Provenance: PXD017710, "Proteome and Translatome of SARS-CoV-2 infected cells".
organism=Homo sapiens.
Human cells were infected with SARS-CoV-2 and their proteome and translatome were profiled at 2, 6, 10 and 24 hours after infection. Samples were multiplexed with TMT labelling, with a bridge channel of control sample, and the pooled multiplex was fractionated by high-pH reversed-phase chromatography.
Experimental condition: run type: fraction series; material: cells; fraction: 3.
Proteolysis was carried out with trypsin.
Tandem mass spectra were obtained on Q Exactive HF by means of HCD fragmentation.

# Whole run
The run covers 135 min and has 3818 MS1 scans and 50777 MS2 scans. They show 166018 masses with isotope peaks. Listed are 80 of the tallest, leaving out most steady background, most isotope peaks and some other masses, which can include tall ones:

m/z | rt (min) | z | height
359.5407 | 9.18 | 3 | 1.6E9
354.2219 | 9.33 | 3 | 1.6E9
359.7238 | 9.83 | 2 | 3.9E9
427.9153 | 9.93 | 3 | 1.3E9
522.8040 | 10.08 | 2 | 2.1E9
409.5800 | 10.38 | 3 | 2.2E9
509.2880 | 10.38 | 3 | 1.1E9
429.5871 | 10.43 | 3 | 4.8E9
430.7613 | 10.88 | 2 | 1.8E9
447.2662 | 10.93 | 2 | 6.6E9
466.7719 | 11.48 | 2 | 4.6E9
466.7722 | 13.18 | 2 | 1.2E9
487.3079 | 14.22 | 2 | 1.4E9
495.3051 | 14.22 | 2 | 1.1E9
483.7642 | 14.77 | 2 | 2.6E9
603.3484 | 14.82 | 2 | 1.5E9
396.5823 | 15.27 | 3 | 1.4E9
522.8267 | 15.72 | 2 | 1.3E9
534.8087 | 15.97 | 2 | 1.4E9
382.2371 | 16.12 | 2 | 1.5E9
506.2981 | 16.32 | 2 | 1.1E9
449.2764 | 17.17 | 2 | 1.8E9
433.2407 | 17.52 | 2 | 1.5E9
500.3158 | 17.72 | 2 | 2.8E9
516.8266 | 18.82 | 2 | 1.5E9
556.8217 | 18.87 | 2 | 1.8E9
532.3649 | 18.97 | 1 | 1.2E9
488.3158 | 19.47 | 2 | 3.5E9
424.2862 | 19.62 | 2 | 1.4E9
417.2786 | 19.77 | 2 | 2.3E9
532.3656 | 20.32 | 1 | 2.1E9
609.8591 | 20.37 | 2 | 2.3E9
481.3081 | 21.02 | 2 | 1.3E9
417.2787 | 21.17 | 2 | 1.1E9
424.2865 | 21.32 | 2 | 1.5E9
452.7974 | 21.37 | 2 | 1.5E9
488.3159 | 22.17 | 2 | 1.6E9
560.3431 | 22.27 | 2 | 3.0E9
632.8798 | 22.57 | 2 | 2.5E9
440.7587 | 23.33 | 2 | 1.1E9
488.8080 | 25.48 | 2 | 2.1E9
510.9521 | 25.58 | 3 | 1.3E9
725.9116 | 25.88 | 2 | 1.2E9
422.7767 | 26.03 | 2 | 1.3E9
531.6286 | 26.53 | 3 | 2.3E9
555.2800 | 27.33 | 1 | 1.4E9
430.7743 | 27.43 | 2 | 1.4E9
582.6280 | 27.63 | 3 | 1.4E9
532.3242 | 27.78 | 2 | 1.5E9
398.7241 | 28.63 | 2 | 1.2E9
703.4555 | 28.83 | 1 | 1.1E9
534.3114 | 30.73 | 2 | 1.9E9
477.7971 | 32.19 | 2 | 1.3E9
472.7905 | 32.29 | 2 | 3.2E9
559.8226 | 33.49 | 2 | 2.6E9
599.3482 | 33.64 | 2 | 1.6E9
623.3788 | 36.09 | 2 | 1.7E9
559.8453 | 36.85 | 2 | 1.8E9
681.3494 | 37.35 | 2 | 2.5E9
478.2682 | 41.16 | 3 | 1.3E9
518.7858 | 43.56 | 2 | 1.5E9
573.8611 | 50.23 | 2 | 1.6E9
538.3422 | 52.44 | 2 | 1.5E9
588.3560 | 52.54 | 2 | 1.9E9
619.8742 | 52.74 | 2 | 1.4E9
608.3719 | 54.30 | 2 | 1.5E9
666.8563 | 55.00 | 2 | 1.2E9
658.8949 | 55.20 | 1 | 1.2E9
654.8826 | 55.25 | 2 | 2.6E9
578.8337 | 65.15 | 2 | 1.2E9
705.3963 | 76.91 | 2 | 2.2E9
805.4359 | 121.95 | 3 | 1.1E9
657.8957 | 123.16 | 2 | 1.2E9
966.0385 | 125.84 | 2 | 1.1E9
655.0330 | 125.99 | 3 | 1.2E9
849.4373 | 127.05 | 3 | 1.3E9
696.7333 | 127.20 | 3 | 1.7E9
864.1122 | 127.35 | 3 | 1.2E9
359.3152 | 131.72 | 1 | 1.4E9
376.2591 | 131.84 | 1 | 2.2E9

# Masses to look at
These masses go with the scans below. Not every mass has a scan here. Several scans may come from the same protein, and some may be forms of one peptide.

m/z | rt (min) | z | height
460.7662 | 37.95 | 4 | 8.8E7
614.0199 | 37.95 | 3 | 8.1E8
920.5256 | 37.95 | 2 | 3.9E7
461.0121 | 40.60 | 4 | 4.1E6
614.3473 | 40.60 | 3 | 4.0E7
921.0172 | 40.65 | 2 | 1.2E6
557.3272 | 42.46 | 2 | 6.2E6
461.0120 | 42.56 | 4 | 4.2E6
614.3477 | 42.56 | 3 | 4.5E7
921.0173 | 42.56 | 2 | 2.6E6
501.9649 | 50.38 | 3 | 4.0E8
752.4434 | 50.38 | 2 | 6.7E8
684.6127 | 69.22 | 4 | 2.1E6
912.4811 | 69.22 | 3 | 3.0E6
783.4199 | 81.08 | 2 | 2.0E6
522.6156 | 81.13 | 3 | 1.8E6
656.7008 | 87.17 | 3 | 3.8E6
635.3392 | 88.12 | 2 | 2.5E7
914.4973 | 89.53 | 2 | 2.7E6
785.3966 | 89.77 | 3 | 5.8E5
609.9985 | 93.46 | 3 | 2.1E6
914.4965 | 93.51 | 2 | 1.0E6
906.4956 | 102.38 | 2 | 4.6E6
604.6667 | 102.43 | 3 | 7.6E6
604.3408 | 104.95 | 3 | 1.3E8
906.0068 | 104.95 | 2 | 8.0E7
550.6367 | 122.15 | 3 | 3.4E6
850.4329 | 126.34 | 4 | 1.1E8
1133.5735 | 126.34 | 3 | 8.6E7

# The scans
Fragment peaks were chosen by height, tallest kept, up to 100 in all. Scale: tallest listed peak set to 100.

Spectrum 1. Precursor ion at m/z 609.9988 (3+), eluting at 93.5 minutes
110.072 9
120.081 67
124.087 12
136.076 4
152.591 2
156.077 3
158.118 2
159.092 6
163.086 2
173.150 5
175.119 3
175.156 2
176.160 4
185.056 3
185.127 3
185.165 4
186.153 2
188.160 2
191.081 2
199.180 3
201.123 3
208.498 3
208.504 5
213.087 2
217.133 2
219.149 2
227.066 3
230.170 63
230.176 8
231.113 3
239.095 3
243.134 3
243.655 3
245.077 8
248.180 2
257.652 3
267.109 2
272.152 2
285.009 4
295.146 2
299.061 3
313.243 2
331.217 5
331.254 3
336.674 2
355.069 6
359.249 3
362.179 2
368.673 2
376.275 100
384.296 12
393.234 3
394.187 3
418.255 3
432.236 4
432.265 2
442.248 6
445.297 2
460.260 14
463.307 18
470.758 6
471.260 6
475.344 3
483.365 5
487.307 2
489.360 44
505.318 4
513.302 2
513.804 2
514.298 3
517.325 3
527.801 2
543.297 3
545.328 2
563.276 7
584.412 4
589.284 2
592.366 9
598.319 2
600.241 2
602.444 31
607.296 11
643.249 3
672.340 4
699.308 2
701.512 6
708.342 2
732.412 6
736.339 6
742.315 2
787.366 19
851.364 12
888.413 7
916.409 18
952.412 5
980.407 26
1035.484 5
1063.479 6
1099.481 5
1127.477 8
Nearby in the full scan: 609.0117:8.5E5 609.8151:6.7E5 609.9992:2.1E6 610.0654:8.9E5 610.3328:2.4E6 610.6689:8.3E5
Top candidate: [TMT6plex]-TEM[Oxidation]EN[Deamidated]EFVLIK[TMT6plex] - confident, 99%
Source protein: Keratin, type II cytoskeletal 8 (KRT8, P05787) (or a close relative)
Identified fragments: y1 (376.275); immonium F (120.081); intact tag (230.170); y2 (489.360); y3 (602.444); b6 (980.407); b5-CH4SO (787.366); b6-CH4SO (916.409); b2 (460.260); b5 (851.364); b3 (607.296); int(EN[Deamidated]) (245.077); b7 (1127.477); b4 (736.339); b2-H2O (442.248); y4 (701.512); b7-CH4SO (1063.479); a6 (952.412); a7 (1099.481); b1 (331.217); b4-CH4SO (672.340); int(EN[Deamidated]-H2O) (227.066); b3-CH4SO (543.297); y1-NH3 (359.249); a4 (708.342); a2 (432.265); b3-H2O (589.284)

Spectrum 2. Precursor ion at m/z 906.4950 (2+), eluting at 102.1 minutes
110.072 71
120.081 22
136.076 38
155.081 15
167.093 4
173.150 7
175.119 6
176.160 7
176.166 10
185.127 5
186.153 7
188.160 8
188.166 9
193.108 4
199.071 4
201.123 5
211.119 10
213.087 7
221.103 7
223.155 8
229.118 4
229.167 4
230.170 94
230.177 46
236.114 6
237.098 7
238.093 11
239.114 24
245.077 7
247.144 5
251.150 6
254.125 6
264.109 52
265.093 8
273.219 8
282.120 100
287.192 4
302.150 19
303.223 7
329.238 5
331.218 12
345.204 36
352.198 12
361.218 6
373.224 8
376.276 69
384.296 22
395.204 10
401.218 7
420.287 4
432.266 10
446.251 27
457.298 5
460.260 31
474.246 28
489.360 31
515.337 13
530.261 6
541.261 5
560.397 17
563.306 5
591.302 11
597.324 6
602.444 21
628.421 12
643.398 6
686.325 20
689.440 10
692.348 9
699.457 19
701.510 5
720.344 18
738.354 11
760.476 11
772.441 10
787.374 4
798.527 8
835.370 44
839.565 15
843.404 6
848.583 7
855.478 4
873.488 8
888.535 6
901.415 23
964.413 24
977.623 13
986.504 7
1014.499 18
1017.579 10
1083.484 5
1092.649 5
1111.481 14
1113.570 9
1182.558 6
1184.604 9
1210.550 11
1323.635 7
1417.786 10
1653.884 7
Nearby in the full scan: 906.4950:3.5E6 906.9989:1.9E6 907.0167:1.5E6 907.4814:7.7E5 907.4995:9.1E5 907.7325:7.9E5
Relative to scan 1, the neutral mass is about 16.00 Da lighter. Recurring here: scan 1's b1, b2, y1, y2, y3 and y4. Moved by the same mass: that scan's b3 to 591.302, b4 to 720.344, b5 to 835.370, b6 to 964.413, b7 to 1111.481.
Top candidate: [TMT6plex]-TEMEN[Deamidated]EFVLIK[TMT6plex] - confident, 99%
Source protein: Keratin, type II cytoskeletal 8 (KRT8, P05787) (or a close relative)
Identified fragments: intact tag (230.170); y1 (376.276); b5 (835.370); b2 (460.260); y2 (489.360); b6 (964.413); immonium F (120.081); y3 (602.444); b4 (720.344); b7 (1111.481); y6 (977.623); b1 (331.218); b3 (591.302); b8 (1210.550); a2 (432.266); a4 (692.348); y5 (848.583); a1 (303.223); b9 (1323.635); a8 (1182.558); a3 (563.306); a7 (1083.484); y4 (701.510); y7 (1092.649)

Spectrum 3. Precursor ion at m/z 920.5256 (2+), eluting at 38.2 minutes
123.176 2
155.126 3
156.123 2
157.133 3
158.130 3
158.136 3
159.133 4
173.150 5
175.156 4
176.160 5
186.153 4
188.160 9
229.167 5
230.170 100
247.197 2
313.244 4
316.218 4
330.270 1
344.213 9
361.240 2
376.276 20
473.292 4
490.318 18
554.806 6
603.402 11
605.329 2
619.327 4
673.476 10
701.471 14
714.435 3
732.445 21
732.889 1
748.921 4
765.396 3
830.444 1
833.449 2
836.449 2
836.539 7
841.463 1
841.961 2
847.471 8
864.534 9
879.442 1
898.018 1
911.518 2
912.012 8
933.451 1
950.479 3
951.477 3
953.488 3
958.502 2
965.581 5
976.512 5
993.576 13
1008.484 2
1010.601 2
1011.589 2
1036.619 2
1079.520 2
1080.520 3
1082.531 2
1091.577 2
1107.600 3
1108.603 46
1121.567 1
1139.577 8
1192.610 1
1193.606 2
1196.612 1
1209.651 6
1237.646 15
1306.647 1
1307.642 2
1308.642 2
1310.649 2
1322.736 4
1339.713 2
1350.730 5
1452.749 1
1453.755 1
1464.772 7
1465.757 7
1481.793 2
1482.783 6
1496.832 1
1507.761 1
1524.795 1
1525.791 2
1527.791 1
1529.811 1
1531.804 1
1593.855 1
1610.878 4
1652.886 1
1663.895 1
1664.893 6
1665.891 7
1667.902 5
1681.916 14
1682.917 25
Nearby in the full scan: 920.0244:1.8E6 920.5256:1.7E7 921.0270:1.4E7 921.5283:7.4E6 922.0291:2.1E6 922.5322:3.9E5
Top candidate: [TMT6plex]-NK[TMT6plex]YEDEINK[TMT6plex] - confident, 99%
Source protein: Keratin, type II cytoskeletal 8 (KRT8, P05787) (or a close relative)
Identified fragments: intact tag (230.170); b5 (1108.603); y4 (732.445); y1 (376.276); y2 (490.318); b6 (1237.646); b2 (701.471); b4 (993.576); y3 (603.402); a2 (673.476); b3 (864.534); b1 (344.213); y7 (1139.577); parent-NH3 2+ (912.012); y5 (847.471); a3 (836.539); b8 (1464.772); a6 (1209.651); b5 2+ (554.806); b7 (1350.730); y6 (976.512); a4 (965.581); y8 2+ (748.921); y2-NH3 (473.292); a7 (1322.736); b6 2+ (619.327); a1 (316.218); y4-H2O (714.435); int(K[TMT6plex]YED) (765.396); y6-H2O (958.502); parent-H2O 2+ (911.518); b5-NH3 (1091.577); y8 (1496.832); y7-H2O (1121.567); b8 2+ (732.889); y5-NH3 (830.444)

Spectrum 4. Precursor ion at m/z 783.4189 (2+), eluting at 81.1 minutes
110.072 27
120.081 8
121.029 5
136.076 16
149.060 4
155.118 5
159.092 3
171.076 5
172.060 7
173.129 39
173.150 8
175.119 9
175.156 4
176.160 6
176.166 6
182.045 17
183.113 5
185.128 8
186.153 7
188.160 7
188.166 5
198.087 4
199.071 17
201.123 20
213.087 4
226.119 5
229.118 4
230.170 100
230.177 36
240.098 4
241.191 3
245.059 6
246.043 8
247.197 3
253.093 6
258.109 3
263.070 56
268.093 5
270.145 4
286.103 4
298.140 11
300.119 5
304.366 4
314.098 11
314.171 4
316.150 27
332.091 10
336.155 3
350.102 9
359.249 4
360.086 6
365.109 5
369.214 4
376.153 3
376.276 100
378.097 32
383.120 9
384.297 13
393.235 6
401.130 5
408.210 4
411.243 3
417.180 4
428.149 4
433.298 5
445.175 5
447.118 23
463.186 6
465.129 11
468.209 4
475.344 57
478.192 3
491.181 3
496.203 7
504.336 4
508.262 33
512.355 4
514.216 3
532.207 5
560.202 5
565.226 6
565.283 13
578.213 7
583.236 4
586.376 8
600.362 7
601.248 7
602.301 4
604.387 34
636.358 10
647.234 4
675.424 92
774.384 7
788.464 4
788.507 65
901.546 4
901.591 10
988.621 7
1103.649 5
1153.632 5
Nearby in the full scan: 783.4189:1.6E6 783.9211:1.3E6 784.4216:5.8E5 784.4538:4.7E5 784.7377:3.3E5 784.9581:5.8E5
Top candidate: SLDM[Oxidation]DSIIAEVK[TMT6plex] - confident, 99%
Source protein: Keratin, type II cytoskeletal 8 (KRT8, P05787) (or a close relative)
Identified fragments: intact tag (230.170); y1 (376.276); y4 (675.424); y5 (788.507); y2 (475.344); int(DM[Oxidation]) (263.070); a2 (173.129); y3 (604.387); int(DM[Oxidation]D) (378.097); b3 (316.150); b2 (201.123); b3-H2O (298.140); int(DM[Oxidation]DS) (465.129); y6 (901.591); int(M[Oxidation]DS-H2O) (332.091); int(M[Oxidation]DS) (350.102); y3-H2O (586.376); int(IA) (185.128); b6-CH4SO (601.248); y7 (988.621); b5 (578.213); b4 (463.186); b5-H2O (560.202); b2-H2O (183.113); b4-H2O (445.175); y8 (1103.649); int(IAE) (314.171); b6-H2O (647.234); int(LD) (229.118); y1-NH3 (359.249); int(LDM[Oxidation]) (376.153); int(LDM[Oxidation]D) (491.181); b5-CH4SO (514.216)

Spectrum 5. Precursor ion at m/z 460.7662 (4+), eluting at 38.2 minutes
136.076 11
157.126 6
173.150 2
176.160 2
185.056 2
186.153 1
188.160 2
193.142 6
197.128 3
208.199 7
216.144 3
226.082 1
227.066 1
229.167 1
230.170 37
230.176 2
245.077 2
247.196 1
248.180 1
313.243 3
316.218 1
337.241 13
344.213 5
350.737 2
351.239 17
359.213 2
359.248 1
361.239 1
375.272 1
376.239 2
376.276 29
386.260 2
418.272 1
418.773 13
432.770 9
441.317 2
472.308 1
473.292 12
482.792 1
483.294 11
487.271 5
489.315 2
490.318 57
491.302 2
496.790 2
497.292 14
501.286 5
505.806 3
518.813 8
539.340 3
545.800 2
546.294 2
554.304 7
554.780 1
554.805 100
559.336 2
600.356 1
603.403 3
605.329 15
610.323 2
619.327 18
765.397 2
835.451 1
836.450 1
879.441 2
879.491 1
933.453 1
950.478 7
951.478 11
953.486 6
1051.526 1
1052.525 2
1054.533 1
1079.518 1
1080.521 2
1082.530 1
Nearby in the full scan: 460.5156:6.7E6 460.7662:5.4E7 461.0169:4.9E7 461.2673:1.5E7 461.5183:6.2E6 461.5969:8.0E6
The same neutral mass as scan 3, at another charge and at about the same time. Recurring here: that scan's b1, b5 2+, b6 2+, y1, y2 and y3.
Top candidate: [TMT6plex]-NK[TMT6plex]YEDEINK[TMT6plex] - confident, 99%
Source protein: Keratin, type II cytoskeletal 8 (KRT8, P05787) (or a close relative)
Identified fragments: b5 2+ (554.805); y2 (490.318); intact tag (230.170); y1 (376.276); b6 2+ (619.327); b2 2+ (351.239); b4 2+ (497.292); y2-NH3 (473.292); immonium Y (136.076); b3 2+ (432.770); b1 (344.213); y3 (603.403); int(ED) (245.077); b5-H2O 2+ (545.800); b6-H2O 2+ (610.323); b5-NH3 2+ (546.294); int(K[TMT6plex]YED) (765.397); y1-NH3 (359.248); a1 (316.218); int(ED-H2O) (227.066); y2-H2O (472.308)

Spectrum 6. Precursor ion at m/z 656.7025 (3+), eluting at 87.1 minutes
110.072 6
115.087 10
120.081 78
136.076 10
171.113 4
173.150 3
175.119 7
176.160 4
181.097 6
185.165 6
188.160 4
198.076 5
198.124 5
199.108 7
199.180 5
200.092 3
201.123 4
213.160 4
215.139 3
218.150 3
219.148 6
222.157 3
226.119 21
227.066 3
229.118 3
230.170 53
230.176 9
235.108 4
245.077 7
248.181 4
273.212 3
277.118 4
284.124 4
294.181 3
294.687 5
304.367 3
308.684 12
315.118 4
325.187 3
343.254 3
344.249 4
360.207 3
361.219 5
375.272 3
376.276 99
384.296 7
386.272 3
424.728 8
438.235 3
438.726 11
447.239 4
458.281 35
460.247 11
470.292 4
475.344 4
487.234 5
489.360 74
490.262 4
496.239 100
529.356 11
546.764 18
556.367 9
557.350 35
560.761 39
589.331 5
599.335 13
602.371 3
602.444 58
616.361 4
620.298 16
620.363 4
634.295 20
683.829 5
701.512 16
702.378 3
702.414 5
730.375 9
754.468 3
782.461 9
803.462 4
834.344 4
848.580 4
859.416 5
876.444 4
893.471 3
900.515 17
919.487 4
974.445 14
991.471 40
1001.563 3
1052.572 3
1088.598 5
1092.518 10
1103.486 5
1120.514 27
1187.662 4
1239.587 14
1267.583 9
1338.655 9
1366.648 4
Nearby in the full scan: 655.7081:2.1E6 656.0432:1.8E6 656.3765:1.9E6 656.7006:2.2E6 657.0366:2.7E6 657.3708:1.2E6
Relative to scan 2, the neutral mass is about 156.11 Da heavier. The peaks in common include that scan's y1, y2, y3, y4 and y5. Shifted by that mass: scan 2's b2 to 616.361 (b3 here), b4 to 876.444 (b5 here), b5 to 991.471 (b6 here), b6 to 1120.514 (b7 here), b7 to 1267.583 (b8 here).
Top candidate: [TMT6plex]-RTEMEN[Deamidated]EFVLIK[TMT6plex] - confident, 99%
Source protein: Keratin, type II cytoskeletal 8 (KRT8, P05787) (or a close relative)
Identified fragments: b6 2+ (496.239); y1 (376.276); immonium F (120.081); y2 (489.360); y3 (602.444); intact tag (230.170); b6 (991.471); b7 2+ (560.761); b7 (1120.514); b8 2+ (634.295); y4 (701.512); b6-NH3 (974.445); a8 (1239.587); b3-NH3 (599.335); b3 2+ (308.684); b5 2+ (438.726); a7 (1092.518); b8 (1267.583); b4-NH3 (730.375); a9 (1338.655); int(EN[Deamidated]) (245.077); int(VL-CO) (185.165); b7-NH3 (1103.486); b6-H2O 2+ (487.234); b5-NH3 (859.416); b9 2+ (683.829); b5 (876.444); b3 (616.361); y5 (848.580); int(VL) (213.160); int(EF) (277.118); b2-NH3 (470.292); b9 (1366.648); int(EN[Deamidated]-H2O) (227.066); b1 (386.272)

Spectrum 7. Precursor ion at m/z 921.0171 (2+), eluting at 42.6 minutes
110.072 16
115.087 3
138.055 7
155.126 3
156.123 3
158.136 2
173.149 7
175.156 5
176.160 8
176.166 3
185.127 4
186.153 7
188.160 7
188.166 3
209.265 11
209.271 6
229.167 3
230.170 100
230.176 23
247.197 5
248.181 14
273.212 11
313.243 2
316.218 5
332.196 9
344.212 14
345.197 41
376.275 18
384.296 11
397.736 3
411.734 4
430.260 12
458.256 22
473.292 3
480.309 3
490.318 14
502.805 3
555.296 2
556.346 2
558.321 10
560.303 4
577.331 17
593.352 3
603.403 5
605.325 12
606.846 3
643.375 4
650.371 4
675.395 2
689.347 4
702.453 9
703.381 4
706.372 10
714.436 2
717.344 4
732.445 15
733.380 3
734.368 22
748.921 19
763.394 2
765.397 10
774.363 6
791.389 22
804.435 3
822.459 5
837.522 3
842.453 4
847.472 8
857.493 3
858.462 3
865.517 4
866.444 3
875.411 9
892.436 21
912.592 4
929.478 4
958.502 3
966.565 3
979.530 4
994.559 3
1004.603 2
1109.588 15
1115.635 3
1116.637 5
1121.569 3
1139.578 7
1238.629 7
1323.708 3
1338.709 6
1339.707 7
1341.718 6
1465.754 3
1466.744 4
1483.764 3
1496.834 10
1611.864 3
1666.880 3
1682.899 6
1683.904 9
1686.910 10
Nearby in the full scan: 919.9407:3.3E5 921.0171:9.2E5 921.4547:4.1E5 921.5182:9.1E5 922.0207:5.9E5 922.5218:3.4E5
Compared with scan 3, this peptide measures about 0.98 Da heavier. Recurring here: that scan's y1, y2, y3, y4, y5, y7, y8 and y8 2+. Shifted by that mass: scan 3's b1 to 345.197, b2 to 702.453, b3 to 865.517, b4 to 994.559, b5 to 1109.588.
Top candidate: [TMT6plex]-N[Deamidated]K[TMT6plex]YEDEINK[TMT6plex] - confident, 99%
Source protein: Keratin, type II cytoskeletal 8 (KRT8, P05787) (or a close relative)
Identified fragments: intact tag (230.170); b1 (345.197); y8 2+ (748.921); y1 (376.275); b5 (1109.588); y4 (732.445); y2 (490.318); y8 (1496.834); int(K[TMT6plex]YED) (765.397); b2 (702.453); y5 (847.472); y7 (1139.578); b6 (1238.629); y3 (603.403); b8 13C (1466.744); b3 (865.517); int(K[TMT6plex]YE) (650.371); y7-H2O (1121.569); y2-NH3 (473.292); a3 (837.522); b4 (994.559); a4 (966.565); y6-H2O (958.502); b8 2+ (733.380); b8 (1465.754); y4-H2O (714.436); b5 2+ (555.296)

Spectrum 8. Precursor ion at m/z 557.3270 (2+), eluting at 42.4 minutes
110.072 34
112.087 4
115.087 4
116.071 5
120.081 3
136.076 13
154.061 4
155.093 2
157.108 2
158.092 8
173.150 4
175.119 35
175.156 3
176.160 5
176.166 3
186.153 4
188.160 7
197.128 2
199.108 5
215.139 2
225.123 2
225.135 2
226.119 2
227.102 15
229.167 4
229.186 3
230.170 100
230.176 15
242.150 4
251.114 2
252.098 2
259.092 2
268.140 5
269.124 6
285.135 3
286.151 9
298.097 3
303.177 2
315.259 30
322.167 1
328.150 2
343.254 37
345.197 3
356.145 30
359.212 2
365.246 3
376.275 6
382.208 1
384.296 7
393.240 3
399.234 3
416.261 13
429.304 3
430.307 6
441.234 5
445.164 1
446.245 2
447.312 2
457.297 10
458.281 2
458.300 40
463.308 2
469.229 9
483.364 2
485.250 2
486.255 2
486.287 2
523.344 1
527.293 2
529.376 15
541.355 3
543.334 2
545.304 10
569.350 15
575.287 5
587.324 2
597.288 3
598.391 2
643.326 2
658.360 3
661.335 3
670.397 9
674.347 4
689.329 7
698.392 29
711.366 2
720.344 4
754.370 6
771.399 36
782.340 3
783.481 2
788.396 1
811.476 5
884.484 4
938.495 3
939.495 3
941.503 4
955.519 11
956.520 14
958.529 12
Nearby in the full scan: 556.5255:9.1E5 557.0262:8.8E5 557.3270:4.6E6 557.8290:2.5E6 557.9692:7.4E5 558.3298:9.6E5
Top candidate: [TMT6plex]-LPEEIQR - confident, 99%
Source protein: Mannosyl-oligosaccharide 1,2-alpha-mannosidase IA (MAN1A1, P33908)
Identified fragments: intact tag (230.170); b1 (343.254); y6 (771.399); y1 (175.119); a1 (315.259); int(PEE) (356.145); b4 (698.392); b3 (569.350); y3 (416.261); y4 (545.304); a4 (670.397); y2-NH3 (286.151); int(PEEI) (469.229); y1-NH3 (158.092); y6-NH3 (754.370); b5 (811.476); immonium R-NH3 (112.087); y5 (674.347); int(PEEIQ) (597.288); a3 (541.355); y3-NH3 (399.234); y2 (303.177); a5 (783.481); y4-H2O (527.293); y1-H2O (157.108)

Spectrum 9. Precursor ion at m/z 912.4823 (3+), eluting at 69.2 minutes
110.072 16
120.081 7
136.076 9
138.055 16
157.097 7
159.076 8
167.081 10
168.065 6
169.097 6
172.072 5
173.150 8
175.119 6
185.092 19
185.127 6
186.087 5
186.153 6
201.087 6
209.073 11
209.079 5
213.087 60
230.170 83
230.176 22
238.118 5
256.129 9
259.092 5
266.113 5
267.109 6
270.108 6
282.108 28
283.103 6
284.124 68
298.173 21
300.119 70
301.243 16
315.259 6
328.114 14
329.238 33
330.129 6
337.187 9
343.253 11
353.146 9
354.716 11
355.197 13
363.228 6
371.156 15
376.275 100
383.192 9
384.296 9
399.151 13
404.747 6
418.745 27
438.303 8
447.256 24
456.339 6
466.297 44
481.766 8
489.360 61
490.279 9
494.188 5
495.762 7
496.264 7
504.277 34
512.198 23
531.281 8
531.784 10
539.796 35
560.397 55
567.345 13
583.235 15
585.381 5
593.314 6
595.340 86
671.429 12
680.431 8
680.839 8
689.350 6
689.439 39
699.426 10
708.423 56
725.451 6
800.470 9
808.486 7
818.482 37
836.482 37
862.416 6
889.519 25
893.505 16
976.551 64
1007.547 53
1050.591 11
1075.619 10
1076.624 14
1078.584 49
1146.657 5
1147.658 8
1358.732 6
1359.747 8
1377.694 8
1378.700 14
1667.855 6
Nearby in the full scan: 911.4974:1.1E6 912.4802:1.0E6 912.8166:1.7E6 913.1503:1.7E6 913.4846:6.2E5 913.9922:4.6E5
Top candidate: [TMT6plex]-VHELQGNAPSDPDAVSAEEALK[TMT6plex] - confident, 99%
Source protein: Elongator complex protein 1 (ELP1, O95163)
Identified fragments: y1 (376.275); b3 (595.340); intact tag (230.170); int(PSD) (300.119); int(PDA) (284.124); y7 (976.551); y2 (489.360); int(DP) (213.087); b4 (708.423); y3 (560.397); b7 (1007.547); b8 (1078.584); b2 (466.297); y4 (689.439); y5 (818.482); b5 (836.482); b8 2+ (539.796); b7 2+ (504.277); b1 (329.238); int(PSD-H2O) (282.108); b5 2+ (418.745); y6 (889.519); b6 2+ (447.256); int(PSDPD) (512.198); b3 2+ (298.173); int(PS) (185.092); immonium H (110.072); a1 (301.243); b6 (893.505); int(PSDPDA) (583.235); int(APSD) (371.156); int(DPD) (328.114); a3 (567.345); int(DPDA) (399.151); y4-H2O (671.429); a8 (1050.591); b4 2+ (354.716); b8-NH3 2+ 13C (531.784); int(PS-H2O) (167.081); y8 (1075.619); y5-H2O (800.470); int(PDAV) (383.192); int(APS) (256.129); b8-NH3 2+ (531.281); y11 13C (1359.747); a2 (438.303); a4 (680.431); b11-NH3 2+ (680.839); b11 (1377.694); int(SA) (159.076); b7-NH3 2+ 13C (496.264); b7-NH3 2+ (495.762); a5 (808.486); int(PS-CO) (157.097); int(AE) (201.087); int(AEE) (330.129); b11 2+ (689.350); y11 (1358.732); int(AL) (185.127); int(HE) (267.109); int(AP) (169.097); y9 (1146.657); int(QG) (186.087); int(EE) (259.092); int(APS-H2O) (238.118); int(GN) (172.072)

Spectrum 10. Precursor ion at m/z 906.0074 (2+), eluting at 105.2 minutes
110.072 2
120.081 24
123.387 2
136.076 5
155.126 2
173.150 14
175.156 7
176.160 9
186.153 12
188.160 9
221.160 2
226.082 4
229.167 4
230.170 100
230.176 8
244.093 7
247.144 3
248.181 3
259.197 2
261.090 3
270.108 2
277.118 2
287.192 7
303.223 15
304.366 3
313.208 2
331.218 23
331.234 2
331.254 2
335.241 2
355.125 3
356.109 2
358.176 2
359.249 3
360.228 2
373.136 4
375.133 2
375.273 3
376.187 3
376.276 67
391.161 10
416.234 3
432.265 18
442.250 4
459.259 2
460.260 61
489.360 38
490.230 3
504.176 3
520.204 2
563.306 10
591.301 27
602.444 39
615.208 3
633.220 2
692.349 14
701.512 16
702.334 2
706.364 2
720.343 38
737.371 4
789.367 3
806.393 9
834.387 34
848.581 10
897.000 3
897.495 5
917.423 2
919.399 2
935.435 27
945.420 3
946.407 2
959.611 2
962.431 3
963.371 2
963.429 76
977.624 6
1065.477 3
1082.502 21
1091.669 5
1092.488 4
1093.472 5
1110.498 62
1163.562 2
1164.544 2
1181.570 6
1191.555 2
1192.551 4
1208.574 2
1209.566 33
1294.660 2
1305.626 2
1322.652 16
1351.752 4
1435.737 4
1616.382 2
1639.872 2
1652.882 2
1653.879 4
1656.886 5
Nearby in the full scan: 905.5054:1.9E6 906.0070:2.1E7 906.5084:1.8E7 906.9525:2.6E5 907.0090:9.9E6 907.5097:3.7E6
Relative to scan 2, this peptide measures about 0.98 Da lighter. The peaks in common include that scan's b3, b4, y1, y2, y3, y4, y5 and y6. Shifted by that mass: that scan's b5 to 834.387, b6 to 963.429, b7 to 1110.498, b8 to 1209.566, b9 to 1322.652.
Top candidate: [TMT6plex]-TEMENEFVLIK[TMT6plex] - confident, 99%
Source protein: Keratin, type II cytoskeletal 8 (KRT8, P05787) (or a close relative)
Identified fragments: intact tag (230.170); b6 (963.429); y1 (376.276); b7 (1110.498); b2 (460.260); y3 (602.444); b4 (720.343); y2 (489.360); b5 (834.387); b8 (1209.566); b3 (591.301); a6 (935.435); immonium F (120.081); b1 (331.218); a7 (1082.502); a2 (432.265); b9 (1322.652); y4 (701.512); a1 (303.223); a4 (692.349); y5 (848.581); int(NEF) (391.161); a3 (563.306); a5 (806.393); int(EN) (244.093); a8 (1181.570); y6 (977.624); b7-NH3 (1093.472); parent-NH3 2+ (897.495); y7 (1091.669); int(ENE) (373.136); b2-H2O (442.250); b10 (1435.737); y9 (1351.752); int(EN-H2O) (226.082); b7-H2O (1092.488); int(FV) (247.144); int(NEFV) (490.230); int(ENE-H2O) (355.125); int(EMEN) (504.176); b6-H2O (945.420); int(EFV) (376.187); parent-H2O 2+ (897.000); y1-NH3 (359.249); int(EM) (261.090); int(MEN) (375.133); int(EFV-H2O) (358.176); int(EF) (277.118); int(FVL) (360.228); b9-NH3 (1305.626); b4-H2O (702.334); y6-H2O (959.611); b8-H2O (1191.555); int(ENEF) (520.204); a9 (1294.660); b6-NH3 (946.407)

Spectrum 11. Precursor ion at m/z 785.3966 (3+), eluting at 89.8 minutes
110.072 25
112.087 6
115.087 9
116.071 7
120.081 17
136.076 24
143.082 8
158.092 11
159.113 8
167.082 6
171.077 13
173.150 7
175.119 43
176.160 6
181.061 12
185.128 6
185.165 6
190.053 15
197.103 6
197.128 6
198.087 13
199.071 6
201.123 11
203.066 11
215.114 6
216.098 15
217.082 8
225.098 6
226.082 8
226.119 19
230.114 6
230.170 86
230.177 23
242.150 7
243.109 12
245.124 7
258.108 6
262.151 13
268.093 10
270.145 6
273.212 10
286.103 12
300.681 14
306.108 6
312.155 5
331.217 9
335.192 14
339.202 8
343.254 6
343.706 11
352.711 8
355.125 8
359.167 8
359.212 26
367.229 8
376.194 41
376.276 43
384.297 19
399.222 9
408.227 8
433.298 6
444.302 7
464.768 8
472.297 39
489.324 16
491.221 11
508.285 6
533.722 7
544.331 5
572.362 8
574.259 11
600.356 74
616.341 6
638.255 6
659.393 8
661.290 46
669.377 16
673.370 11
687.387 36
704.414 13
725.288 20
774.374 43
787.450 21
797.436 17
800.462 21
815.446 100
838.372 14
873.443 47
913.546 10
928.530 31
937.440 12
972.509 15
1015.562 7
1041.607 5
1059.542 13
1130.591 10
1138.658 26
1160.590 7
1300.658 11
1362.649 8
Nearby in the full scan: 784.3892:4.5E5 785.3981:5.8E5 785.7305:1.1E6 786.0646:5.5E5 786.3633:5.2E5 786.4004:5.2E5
Top candidate: [TMT6plex]-ELQSQISDTSVVLSM[Oxidation]DNSR - confident, 99%
Source protein: Keratin, type II cytoskeletal 8 (KRT8, P05787) (or a close relative)
Identified fragments: b5 (815.446); intact tag (230.170); b3 (600.356); y8-CH4SO (873.443); y6-CH4SO (661.290); y1 (175.119); y7-CH4SO (774.374); y3 (376.194); b2 (472.297); b4 (687.387); b6 (928.530); b1 (359.212); a5 (787.450); y6 (725.288); b5-H2O (797.436); b4-H2O (669.377); y9-CH4SO (972.509); y7 (838.372); y10-CH4SO (1059.542); y2 (262.151); y8 (937.440); b10-H2O (1300.658); y5-CH4SO (574.259); y1-NH3 (158.092); y4 (491.221); b8 (1130.591); a1 (331.217); y13-CH4SO (1362.649); a3 (572.362); y3-NH3 (359.167); a4 (659.393); y11-CH4SO (1160.590); b7 (1015.562); y2-NH3 (245.124); a2 (444.302); y5 (638.255); immonium R-NH3 (112.087)

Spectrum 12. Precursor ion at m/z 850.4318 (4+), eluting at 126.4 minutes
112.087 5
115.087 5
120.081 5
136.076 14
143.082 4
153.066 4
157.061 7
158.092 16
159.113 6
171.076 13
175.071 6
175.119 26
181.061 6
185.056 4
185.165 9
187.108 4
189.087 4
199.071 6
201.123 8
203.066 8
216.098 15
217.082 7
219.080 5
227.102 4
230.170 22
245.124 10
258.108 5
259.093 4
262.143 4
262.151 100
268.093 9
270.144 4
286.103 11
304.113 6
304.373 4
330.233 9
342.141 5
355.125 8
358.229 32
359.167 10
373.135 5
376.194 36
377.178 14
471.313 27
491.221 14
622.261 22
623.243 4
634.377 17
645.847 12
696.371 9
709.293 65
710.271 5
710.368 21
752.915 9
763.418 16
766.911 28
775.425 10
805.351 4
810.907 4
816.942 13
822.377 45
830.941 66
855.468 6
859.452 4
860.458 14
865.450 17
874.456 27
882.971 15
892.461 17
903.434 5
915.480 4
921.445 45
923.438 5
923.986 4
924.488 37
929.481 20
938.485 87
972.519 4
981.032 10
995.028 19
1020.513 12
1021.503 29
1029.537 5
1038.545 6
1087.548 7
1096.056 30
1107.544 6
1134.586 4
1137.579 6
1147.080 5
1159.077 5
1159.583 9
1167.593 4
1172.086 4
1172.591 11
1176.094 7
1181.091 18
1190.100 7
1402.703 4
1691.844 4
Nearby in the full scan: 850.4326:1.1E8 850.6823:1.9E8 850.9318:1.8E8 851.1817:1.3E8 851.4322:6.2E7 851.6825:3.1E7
Compared with scan 11, the neutral mass is about 1044.53 Da heavier. Shared peaks include that scan's y1, y2, y3 and y4.
Top candidate: [TMT6plex]-QLYEEEIRELQSQISDTSVVLSMDNSR - confident, 99%
Source protein: Keratin, type II cytoskeletal 8 (KRT8, P05787) (or a close relative)
Identified fragments: y2 (262.151); b13 2+ (938.485); b11 2+ (830.941); y6 (709.293); y7 (822.377); y8 (921.445); y3 (376.194); b1 (358.229); b16 2+ (1096.056); b6 (1021.503); b10 2+ (766.911); b12 2+ (874.456); b2 (471.313); y1 (175.119); y5 (622.261); intact tag (230.170); b9 2+ (710.368); b13-H2O 2+ (929.481); b14 2+ (995.028); b18-H2O 2+ (1181.091); b12-H2O 2+ (865.450); b3 (634.377); b5 (892.461); y1-NH3 (158.092); b4 (763.418); int(QS) (216.098); immonium Y (136.076); y4 (491.221); int(TS-H2O) (171.076); b8 2+ (645.847); y9 (1020.513); int(SDT-H2O) (286.103); y3-NH3 (359.167); y2-NH3 (245.124); a1 (330.233); int(IS) (201.123); int(SD) (203.066); b16-NH3 2+ (1087.548); int(DT) (217.082); b18 2+ (1190.100); b15 2+ (1038.545); y10 (1107.544); int(DT-H2O) (199.071); int(SDT) (304.113); int(SD-CO) (175.071); int(SV-CO) (159.113); b17-H2O 2+ (1137.579); immonium R-NH3 (112.087); b15-H2O 2+ (1029.537); y8-H2O (903.434); int(SM) (219.080); int(SV) (187.108); b9-NH3 (1402.703); y7-NH3 (805.351); b7 (1134.586); int(EE) (259.093); int(TS) (189.087); int(SD-H2O) (185.056)

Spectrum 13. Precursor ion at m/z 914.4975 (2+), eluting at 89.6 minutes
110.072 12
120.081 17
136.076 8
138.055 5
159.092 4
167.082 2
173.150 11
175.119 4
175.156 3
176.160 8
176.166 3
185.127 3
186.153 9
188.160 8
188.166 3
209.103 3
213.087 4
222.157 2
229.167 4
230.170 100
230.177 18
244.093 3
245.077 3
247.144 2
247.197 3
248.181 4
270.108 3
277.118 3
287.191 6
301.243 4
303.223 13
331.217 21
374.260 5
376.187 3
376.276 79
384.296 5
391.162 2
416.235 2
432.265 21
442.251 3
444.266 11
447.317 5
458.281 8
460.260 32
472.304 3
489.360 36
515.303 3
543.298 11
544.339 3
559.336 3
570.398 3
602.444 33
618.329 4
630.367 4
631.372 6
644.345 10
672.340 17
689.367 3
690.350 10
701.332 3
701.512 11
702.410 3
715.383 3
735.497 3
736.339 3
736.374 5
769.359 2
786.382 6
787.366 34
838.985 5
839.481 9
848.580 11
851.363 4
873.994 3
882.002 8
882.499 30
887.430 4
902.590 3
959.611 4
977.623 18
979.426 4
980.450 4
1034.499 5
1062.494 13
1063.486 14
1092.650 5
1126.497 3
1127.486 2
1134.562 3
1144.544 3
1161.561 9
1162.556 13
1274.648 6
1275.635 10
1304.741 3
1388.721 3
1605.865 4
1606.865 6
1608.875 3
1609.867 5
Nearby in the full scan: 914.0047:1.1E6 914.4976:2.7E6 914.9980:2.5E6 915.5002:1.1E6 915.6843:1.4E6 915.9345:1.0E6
Same neutral mass as scan 1, at another charge, but 4 min earlier. Shared peaks include scan 1's b2, b4, b5, b7, y1, y2, y3 and y4.
Top candidate: [TMT6plex]-TEM[Oxidation]EN[Deamidated]EFVLIK[TMT6plex] - confident, 99%
Source protein: Keratin, type II cytoskeletal 8 (KRT8, P05787) (or a close relative)
Identified fragments: intact tag (230.170); y1 (376.276); y2 (489.360); b5-CH4SO (787.366); y3 (602.444); b2 (460.260); parent-CH4SO 2+ (882.499); b1 (331.217); a2 (432.265); y6 (977.623); immonium F (120.081); b4-CH4SO (672.340); a1 (303.223); y4 (701.512); y5 (848.580); b3-CH4SO (543.298); b9-CH4SO (1275.635); y7 (1092.650); b5 (851.363); y6-H2O (959.611); b10-CH4SO (1388.721); b4 (736.339); b2-H2O (442.251); int(EFV) (376.187); b7 (1127.486)

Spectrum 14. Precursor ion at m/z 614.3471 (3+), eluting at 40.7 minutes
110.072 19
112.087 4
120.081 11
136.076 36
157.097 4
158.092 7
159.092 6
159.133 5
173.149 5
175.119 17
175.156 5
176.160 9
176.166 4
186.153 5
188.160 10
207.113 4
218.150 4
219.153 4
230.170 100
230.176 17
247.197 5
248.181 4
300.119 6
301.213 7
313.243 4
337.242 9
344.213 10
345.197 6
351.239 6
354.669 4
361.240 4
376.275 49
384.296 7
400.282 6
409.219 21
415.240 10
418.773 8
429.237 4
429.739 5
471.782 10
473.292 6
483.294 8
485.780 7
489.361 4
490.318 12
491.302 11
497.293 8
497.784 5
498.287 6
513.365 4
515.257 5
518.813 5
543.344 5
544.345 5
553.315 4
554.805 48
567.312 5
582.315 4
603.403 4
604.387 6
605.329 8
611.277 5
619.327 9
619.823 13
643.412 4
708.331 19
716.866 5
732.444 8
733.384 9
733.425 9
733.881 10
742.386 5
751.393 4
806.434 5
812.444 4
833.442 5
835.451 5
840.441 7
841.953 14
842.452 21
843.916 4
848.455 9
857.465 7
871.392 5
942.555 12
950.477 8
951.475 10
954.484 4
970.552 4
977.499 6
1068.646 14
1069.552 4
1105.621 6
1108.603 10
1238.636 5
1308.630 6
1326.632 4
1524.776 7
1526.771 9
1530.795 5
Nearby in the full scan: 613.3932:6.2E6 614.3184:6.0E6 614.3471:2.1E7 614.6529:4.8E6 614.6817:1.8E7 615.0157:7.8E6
Compared with scan 3, the neutral mass is about 0.98 Da heavier. The peaks in common include scan 3's b1, b5, b5 2+, b6 2+ and y1. Shifted by that mass, divided by the ion's charge: scan 3's b8 2+ to 733.384, y2 to 491.302, y3 to 604.387, y4 to 733.425, y5 to 848.455.
Top candidate: [TMT6plex]-NK[TMT6plex]YEDEIN[Deamidated]K[TMT6plex] - probable, 95%
Source protein: Keratin, type II cytoskeletal 8 (KRT8, P05787) (or a close relative)
Identified fragments: intact tag (230.170); y1 (376.275); b5 2+ (554.805); immonium Y (136.076); b6 2+ 13C (619.823); y2 (491.302); b8 2+ 13C (733.881); b1 (344.213); b5 (1108.603); b6 2+ (619.327); y5 (848.455); y4 (733.425); b8 2+ (733.384); b4 2+ (497.293); b2 2+ (351.239); y6 (977.499); y2-H2O (473.292); y3 (604.387)

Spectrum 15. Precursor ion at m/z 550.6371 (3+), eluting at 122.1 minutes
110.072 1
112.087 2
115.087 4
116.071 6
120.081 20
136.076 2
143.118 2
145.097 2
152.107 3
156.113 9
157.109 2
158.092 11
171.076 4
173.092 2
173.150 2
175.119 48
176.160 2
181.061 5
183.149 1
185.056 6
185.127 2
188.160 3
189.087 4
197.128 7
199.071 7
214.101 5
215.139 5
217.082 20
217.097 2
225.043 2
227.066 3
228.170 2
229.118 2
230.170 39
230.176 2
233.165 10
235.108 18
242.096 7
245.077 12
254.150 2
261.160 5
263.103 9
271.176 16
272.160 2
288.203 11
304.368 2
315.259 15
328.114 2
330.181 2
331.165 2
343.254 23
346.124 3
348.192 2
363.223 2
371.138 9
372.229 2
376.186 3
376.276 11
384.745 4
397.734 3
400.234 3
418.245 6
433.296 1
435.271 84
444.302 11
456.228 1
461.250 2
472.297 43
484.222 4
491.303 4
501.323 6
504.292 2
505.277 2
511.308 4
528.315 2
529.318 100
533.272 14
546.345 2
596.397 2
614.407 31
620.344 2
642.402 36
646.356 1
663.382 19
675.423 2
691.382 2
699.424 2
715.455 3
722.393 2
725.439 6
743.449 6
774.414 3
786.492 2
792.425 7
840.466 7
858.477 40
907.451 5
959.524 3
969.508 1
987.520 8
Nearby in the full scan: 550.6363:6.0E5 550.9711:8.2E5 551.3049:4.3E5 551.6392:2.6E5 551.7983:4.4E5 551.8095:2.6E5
Top candidate: [TMT6plex]-LEGLTDEIN[Deamidated]FLR - confident, 99%
Source protein: Keratin, type II cytoskeletal 8 (KRT8, P05787) (or a close relative)
Identified fragments: b3 (529.318); y3 (435.271); y1 (175.119); b2 (472.297); b6 (858.477); intact tag (230.170); b4 (642.402); a4 (614.407); b1 (343.254); immonium F (120.081); int(TD) (217.082); y5 (663.382); int(N[Deamidated]F-CO) (235.108); y2-NH3 (271.176); a1 (315.259); y4-NH3 (533.272); int(DE) (245.077); y2 (288.203); a2 (444.302); y1-NH3 (158.092); int(FL-CO) (233.165); int(N[Deamidated]F) (263.103); b7 (987.520); int(LT-H2O) (197.128); b6-H2O (840.466); y6 (792.425); int(TD-H2O) (199.071); y3-NH3 (418.245); b5-H2O (725.439); a3 (501.323); b5 (743.449); int(FL) (261.160); int(LT) (215.139); y7 (907.451); int(TD-CO) (189.087); b3-H2O (511.308); a7 (959.524); int(TDE) (346.124); a5 (715.455); int(DE-H2O) (227.066); int(IN[Deamidated]F) (376.186); y6-H2O (774.414); immonium R-NH3 (112.087); int(IN[Deamidated]) (229.118); int(GLT-H2O) (254.150); y1-H2O (157.109); int(TDE-H2O) (328.114); int(GLT) (272.160); b7-H2O (969.508); y5-NH3 (646.356)

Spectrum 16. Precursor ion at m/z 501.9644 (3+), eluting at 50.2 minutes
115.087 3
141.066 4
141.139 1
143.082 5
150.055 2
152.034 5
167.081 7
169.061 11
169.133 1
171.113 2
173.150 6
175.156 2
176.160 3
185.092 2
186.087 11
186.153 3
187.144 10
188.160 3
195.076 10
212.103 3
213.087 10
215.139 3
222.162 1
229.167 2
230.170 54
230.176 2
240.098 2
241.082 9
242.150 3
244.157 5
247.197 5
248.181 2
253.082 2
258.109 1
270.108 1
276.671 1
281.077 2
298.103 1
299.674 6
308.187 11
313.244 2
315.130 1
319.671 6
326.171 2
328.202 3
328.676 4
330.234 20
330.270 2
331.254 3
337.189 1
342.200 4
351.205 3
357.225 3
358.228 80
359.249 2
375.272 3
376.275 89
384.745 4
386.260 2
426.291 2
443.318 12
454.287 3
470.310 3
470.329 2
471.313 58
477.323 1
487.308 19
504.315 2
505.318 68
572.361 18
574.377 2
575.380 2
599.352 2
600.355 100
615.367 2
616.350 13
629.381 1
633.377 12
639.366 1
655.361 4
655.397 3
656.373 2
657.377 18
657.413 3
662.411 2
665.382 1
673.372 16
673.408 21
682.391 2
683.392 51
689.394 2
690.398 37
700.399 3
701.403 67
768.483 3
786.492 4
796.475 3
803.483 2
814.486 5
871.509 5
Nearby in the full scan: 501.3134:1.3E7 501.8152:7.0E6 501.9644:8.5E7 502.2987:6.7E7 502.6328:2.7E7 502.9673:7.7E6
Top candidate: [TMT6plex]-QLETLGQEK[TMT6plex] - confident, 99%
Source protein: Keratin, type II cytoskeletal 8 (KRT8, P05787) (or a close relative)
Identified fragments: b3 (600.355); y1 (376.275); b1 (358.228); y2 (505.318); b4 (701.403); b2 (471.313); intact tag (230.170); b4-H2O (683.392); y4 (690.398); a4 (673.408); a1 (330.234); y2-H2O (487.308); a3 (572.361); y4-NH3 (673.372); y3-NH3 (616.350); y3 (633.377); a2 (443.318); int(GQ) (186.087); y3-H2O 2+ (308.187); int(TL-CO) (187.144); y2-H2O 2+ (244.157); b6 (871.509); b5 (814.486); a5 (786.492); int(TL) (215.139); b2-NH3 (454.287); b5-H2O (796.475); int(LG) (171.113); y3-H2O (615.367); int(QE-H2O) (240.098); y1-NH3 (359.249); y5 (803.483); y4-NH3 2+ (337.189); int(GQE) (315.130); int(QE) (258.109)

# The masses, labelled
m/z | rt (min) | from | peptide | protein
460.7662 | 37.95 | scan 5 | [TMT6plex]-NK[TMT6plex]YEDEINK[TMT6plex] | KRT8 (or a close relative)
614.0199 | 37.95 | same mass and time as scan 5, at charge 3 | [TMT6plex]-NK[TMT6plex]YEDEINK[TMT6plex] | KRT8 (or a close relative)
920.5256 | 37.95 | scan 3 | [TMT6plex]-NK[TMT6plex]YEDEINK[TMT6plex] | KRT8 (or a close relative)
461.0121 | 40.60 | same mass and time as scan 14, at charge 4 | [TMT6plex]-NK[TMT6plex]YEDEIN[Deamidated]K[TMT6plex] | KRT8 (or a close relative)
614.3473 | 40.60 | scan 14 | [TMT6plex]-NK[TMT6plex]YEDEIN[Deamidated]K[TMT6plex] | KRT8 (or a close relative)
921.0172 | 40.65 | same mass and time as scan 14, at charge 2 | [TMT6plex]-NK[TMT6plex]YEDEIN[Deamidated]K[TMT6plex] | KRT8 (or a close relative)
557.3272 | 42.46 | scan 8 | [TMT6plex]-LPEEIQR | MAN1A1
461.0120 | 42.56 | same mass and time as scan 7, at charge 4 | [TMT6plex]-N[Deamidated]K[TMT6plex]YEDEINK[TMT6plex] | KRT8 (or a close relative)
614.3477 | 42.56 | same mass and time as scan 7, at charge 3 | [TMT6plex]-N[Deamidated]K[TMT6plex]YEDEINK[TMT6plex] | KRT8 (or a close relative)
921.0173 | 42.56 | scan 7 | [TMT6plex]-N[Deamidated]K[TMT6plex]YEDEINK[TMT6plex] | KRT8 (or a close relative)
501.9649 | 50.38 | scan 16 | [TMT6plex]-QLETLGQEK[TMT6plex] | KRT8 (or a close relative)
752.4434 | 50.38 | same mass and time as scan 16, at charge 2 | [TMT6plex]-QLETLGQEK[TMT6plex] | KRT8 (or a close relative)
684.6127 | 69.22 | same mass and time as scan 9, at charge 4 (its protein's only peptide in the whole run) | [TMT6plex]-VHELQGNAPSDPDAVSAEEALK[TMT6plex] | ELP1 (rests on one peptide)
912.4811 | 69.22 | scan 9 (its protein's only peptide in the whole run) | [TMT6plex]-VHELQGNAPSDPDAVSAEEALK[TMT6plex] | ELP1 (rests on one peptide)
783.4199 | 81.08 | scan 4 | SLDM[Oxidation]DSIIAEVK[TMT6plex] | KRT8 (or a close relative)
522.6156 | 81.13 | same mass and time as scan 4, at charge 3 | SLDM[Oxidation]DSIIAEVK[TMT6plex] | KRT8 (or a close relative)
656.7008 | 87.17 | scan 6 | [TMT6plex]-RTEMEN[Deamidated]EFVLIK[TMT6plex] | KRT8 (or a close relative)
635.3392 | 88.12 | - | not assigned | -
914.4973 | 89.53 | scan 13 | [TMT6plex]-TEM[Oxidation]EN[Deamidated]EFVLIK[TMT6plex] | KRT8 (or a close relative)
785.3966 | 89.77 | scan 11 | [TMT6plex]-ELQSQISDTSVVLSM[Oxidation]DNSR | KRT8 (or a close relative)
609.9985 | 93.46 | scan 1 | [TMT6plex]-TEM[Oxidation]EN[Deamidated]EFVLIK[TMT6plex] | KRT8 (or a close relative)
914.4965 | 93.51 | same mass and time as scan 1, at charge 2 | [TMT6plex]-TEM[Oxidation]EN[Deamidated]EFVLIK[TMT6plex] | KRT8 (or a close relative)
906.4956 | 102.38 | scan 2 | [TMT6plex]-TEMEN[Deamidated]EFVLIK[TMT6plex] | KRT8 (or a close relative)
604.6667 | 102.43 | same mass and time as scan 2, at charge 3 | [TMT6plex]-TEMEN[Deamidated]EFVLIK[TMT6plex] | KRT8 (or a close relative)
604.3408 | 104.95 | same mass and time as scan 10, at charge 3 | [TMT6plex]-TEMENEFVLIK[TMT6plex] | KRT8 (or a close relative)
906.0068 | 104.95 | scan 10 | [TMT6plex]-TEMENEFVLIK[TMT6plex] | KRT8 (or a close relative)
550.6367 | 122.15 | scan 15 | [TMT6plex]-LEGLTDEIN[Deamidated]FLR | KRT8 (or a close relative)
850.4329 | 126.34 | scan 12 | [TMT6plex]-QLYEEEIRELQSQISDTSVVLSMDNSR | KRT8 (or a close relative)
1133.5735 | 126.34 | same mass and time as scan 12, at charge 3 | [TMT6plex]-QLYEEEIRELQSQISDTSVVLSMDNSR | KRT8 (or a close relative)

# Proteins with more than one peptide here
- Scans 1, 2, 3, 4, 5, 6, 7, 10, 11, 12, 13, 14, 15 and 16: 8 peptides of Keratin, type II cytoskeletal 8 (KRT8, P05787). These scans cover residues 150-158, 177-197 and 214-264 of its 483 residues. 2 of the peptides could also come from a close relative.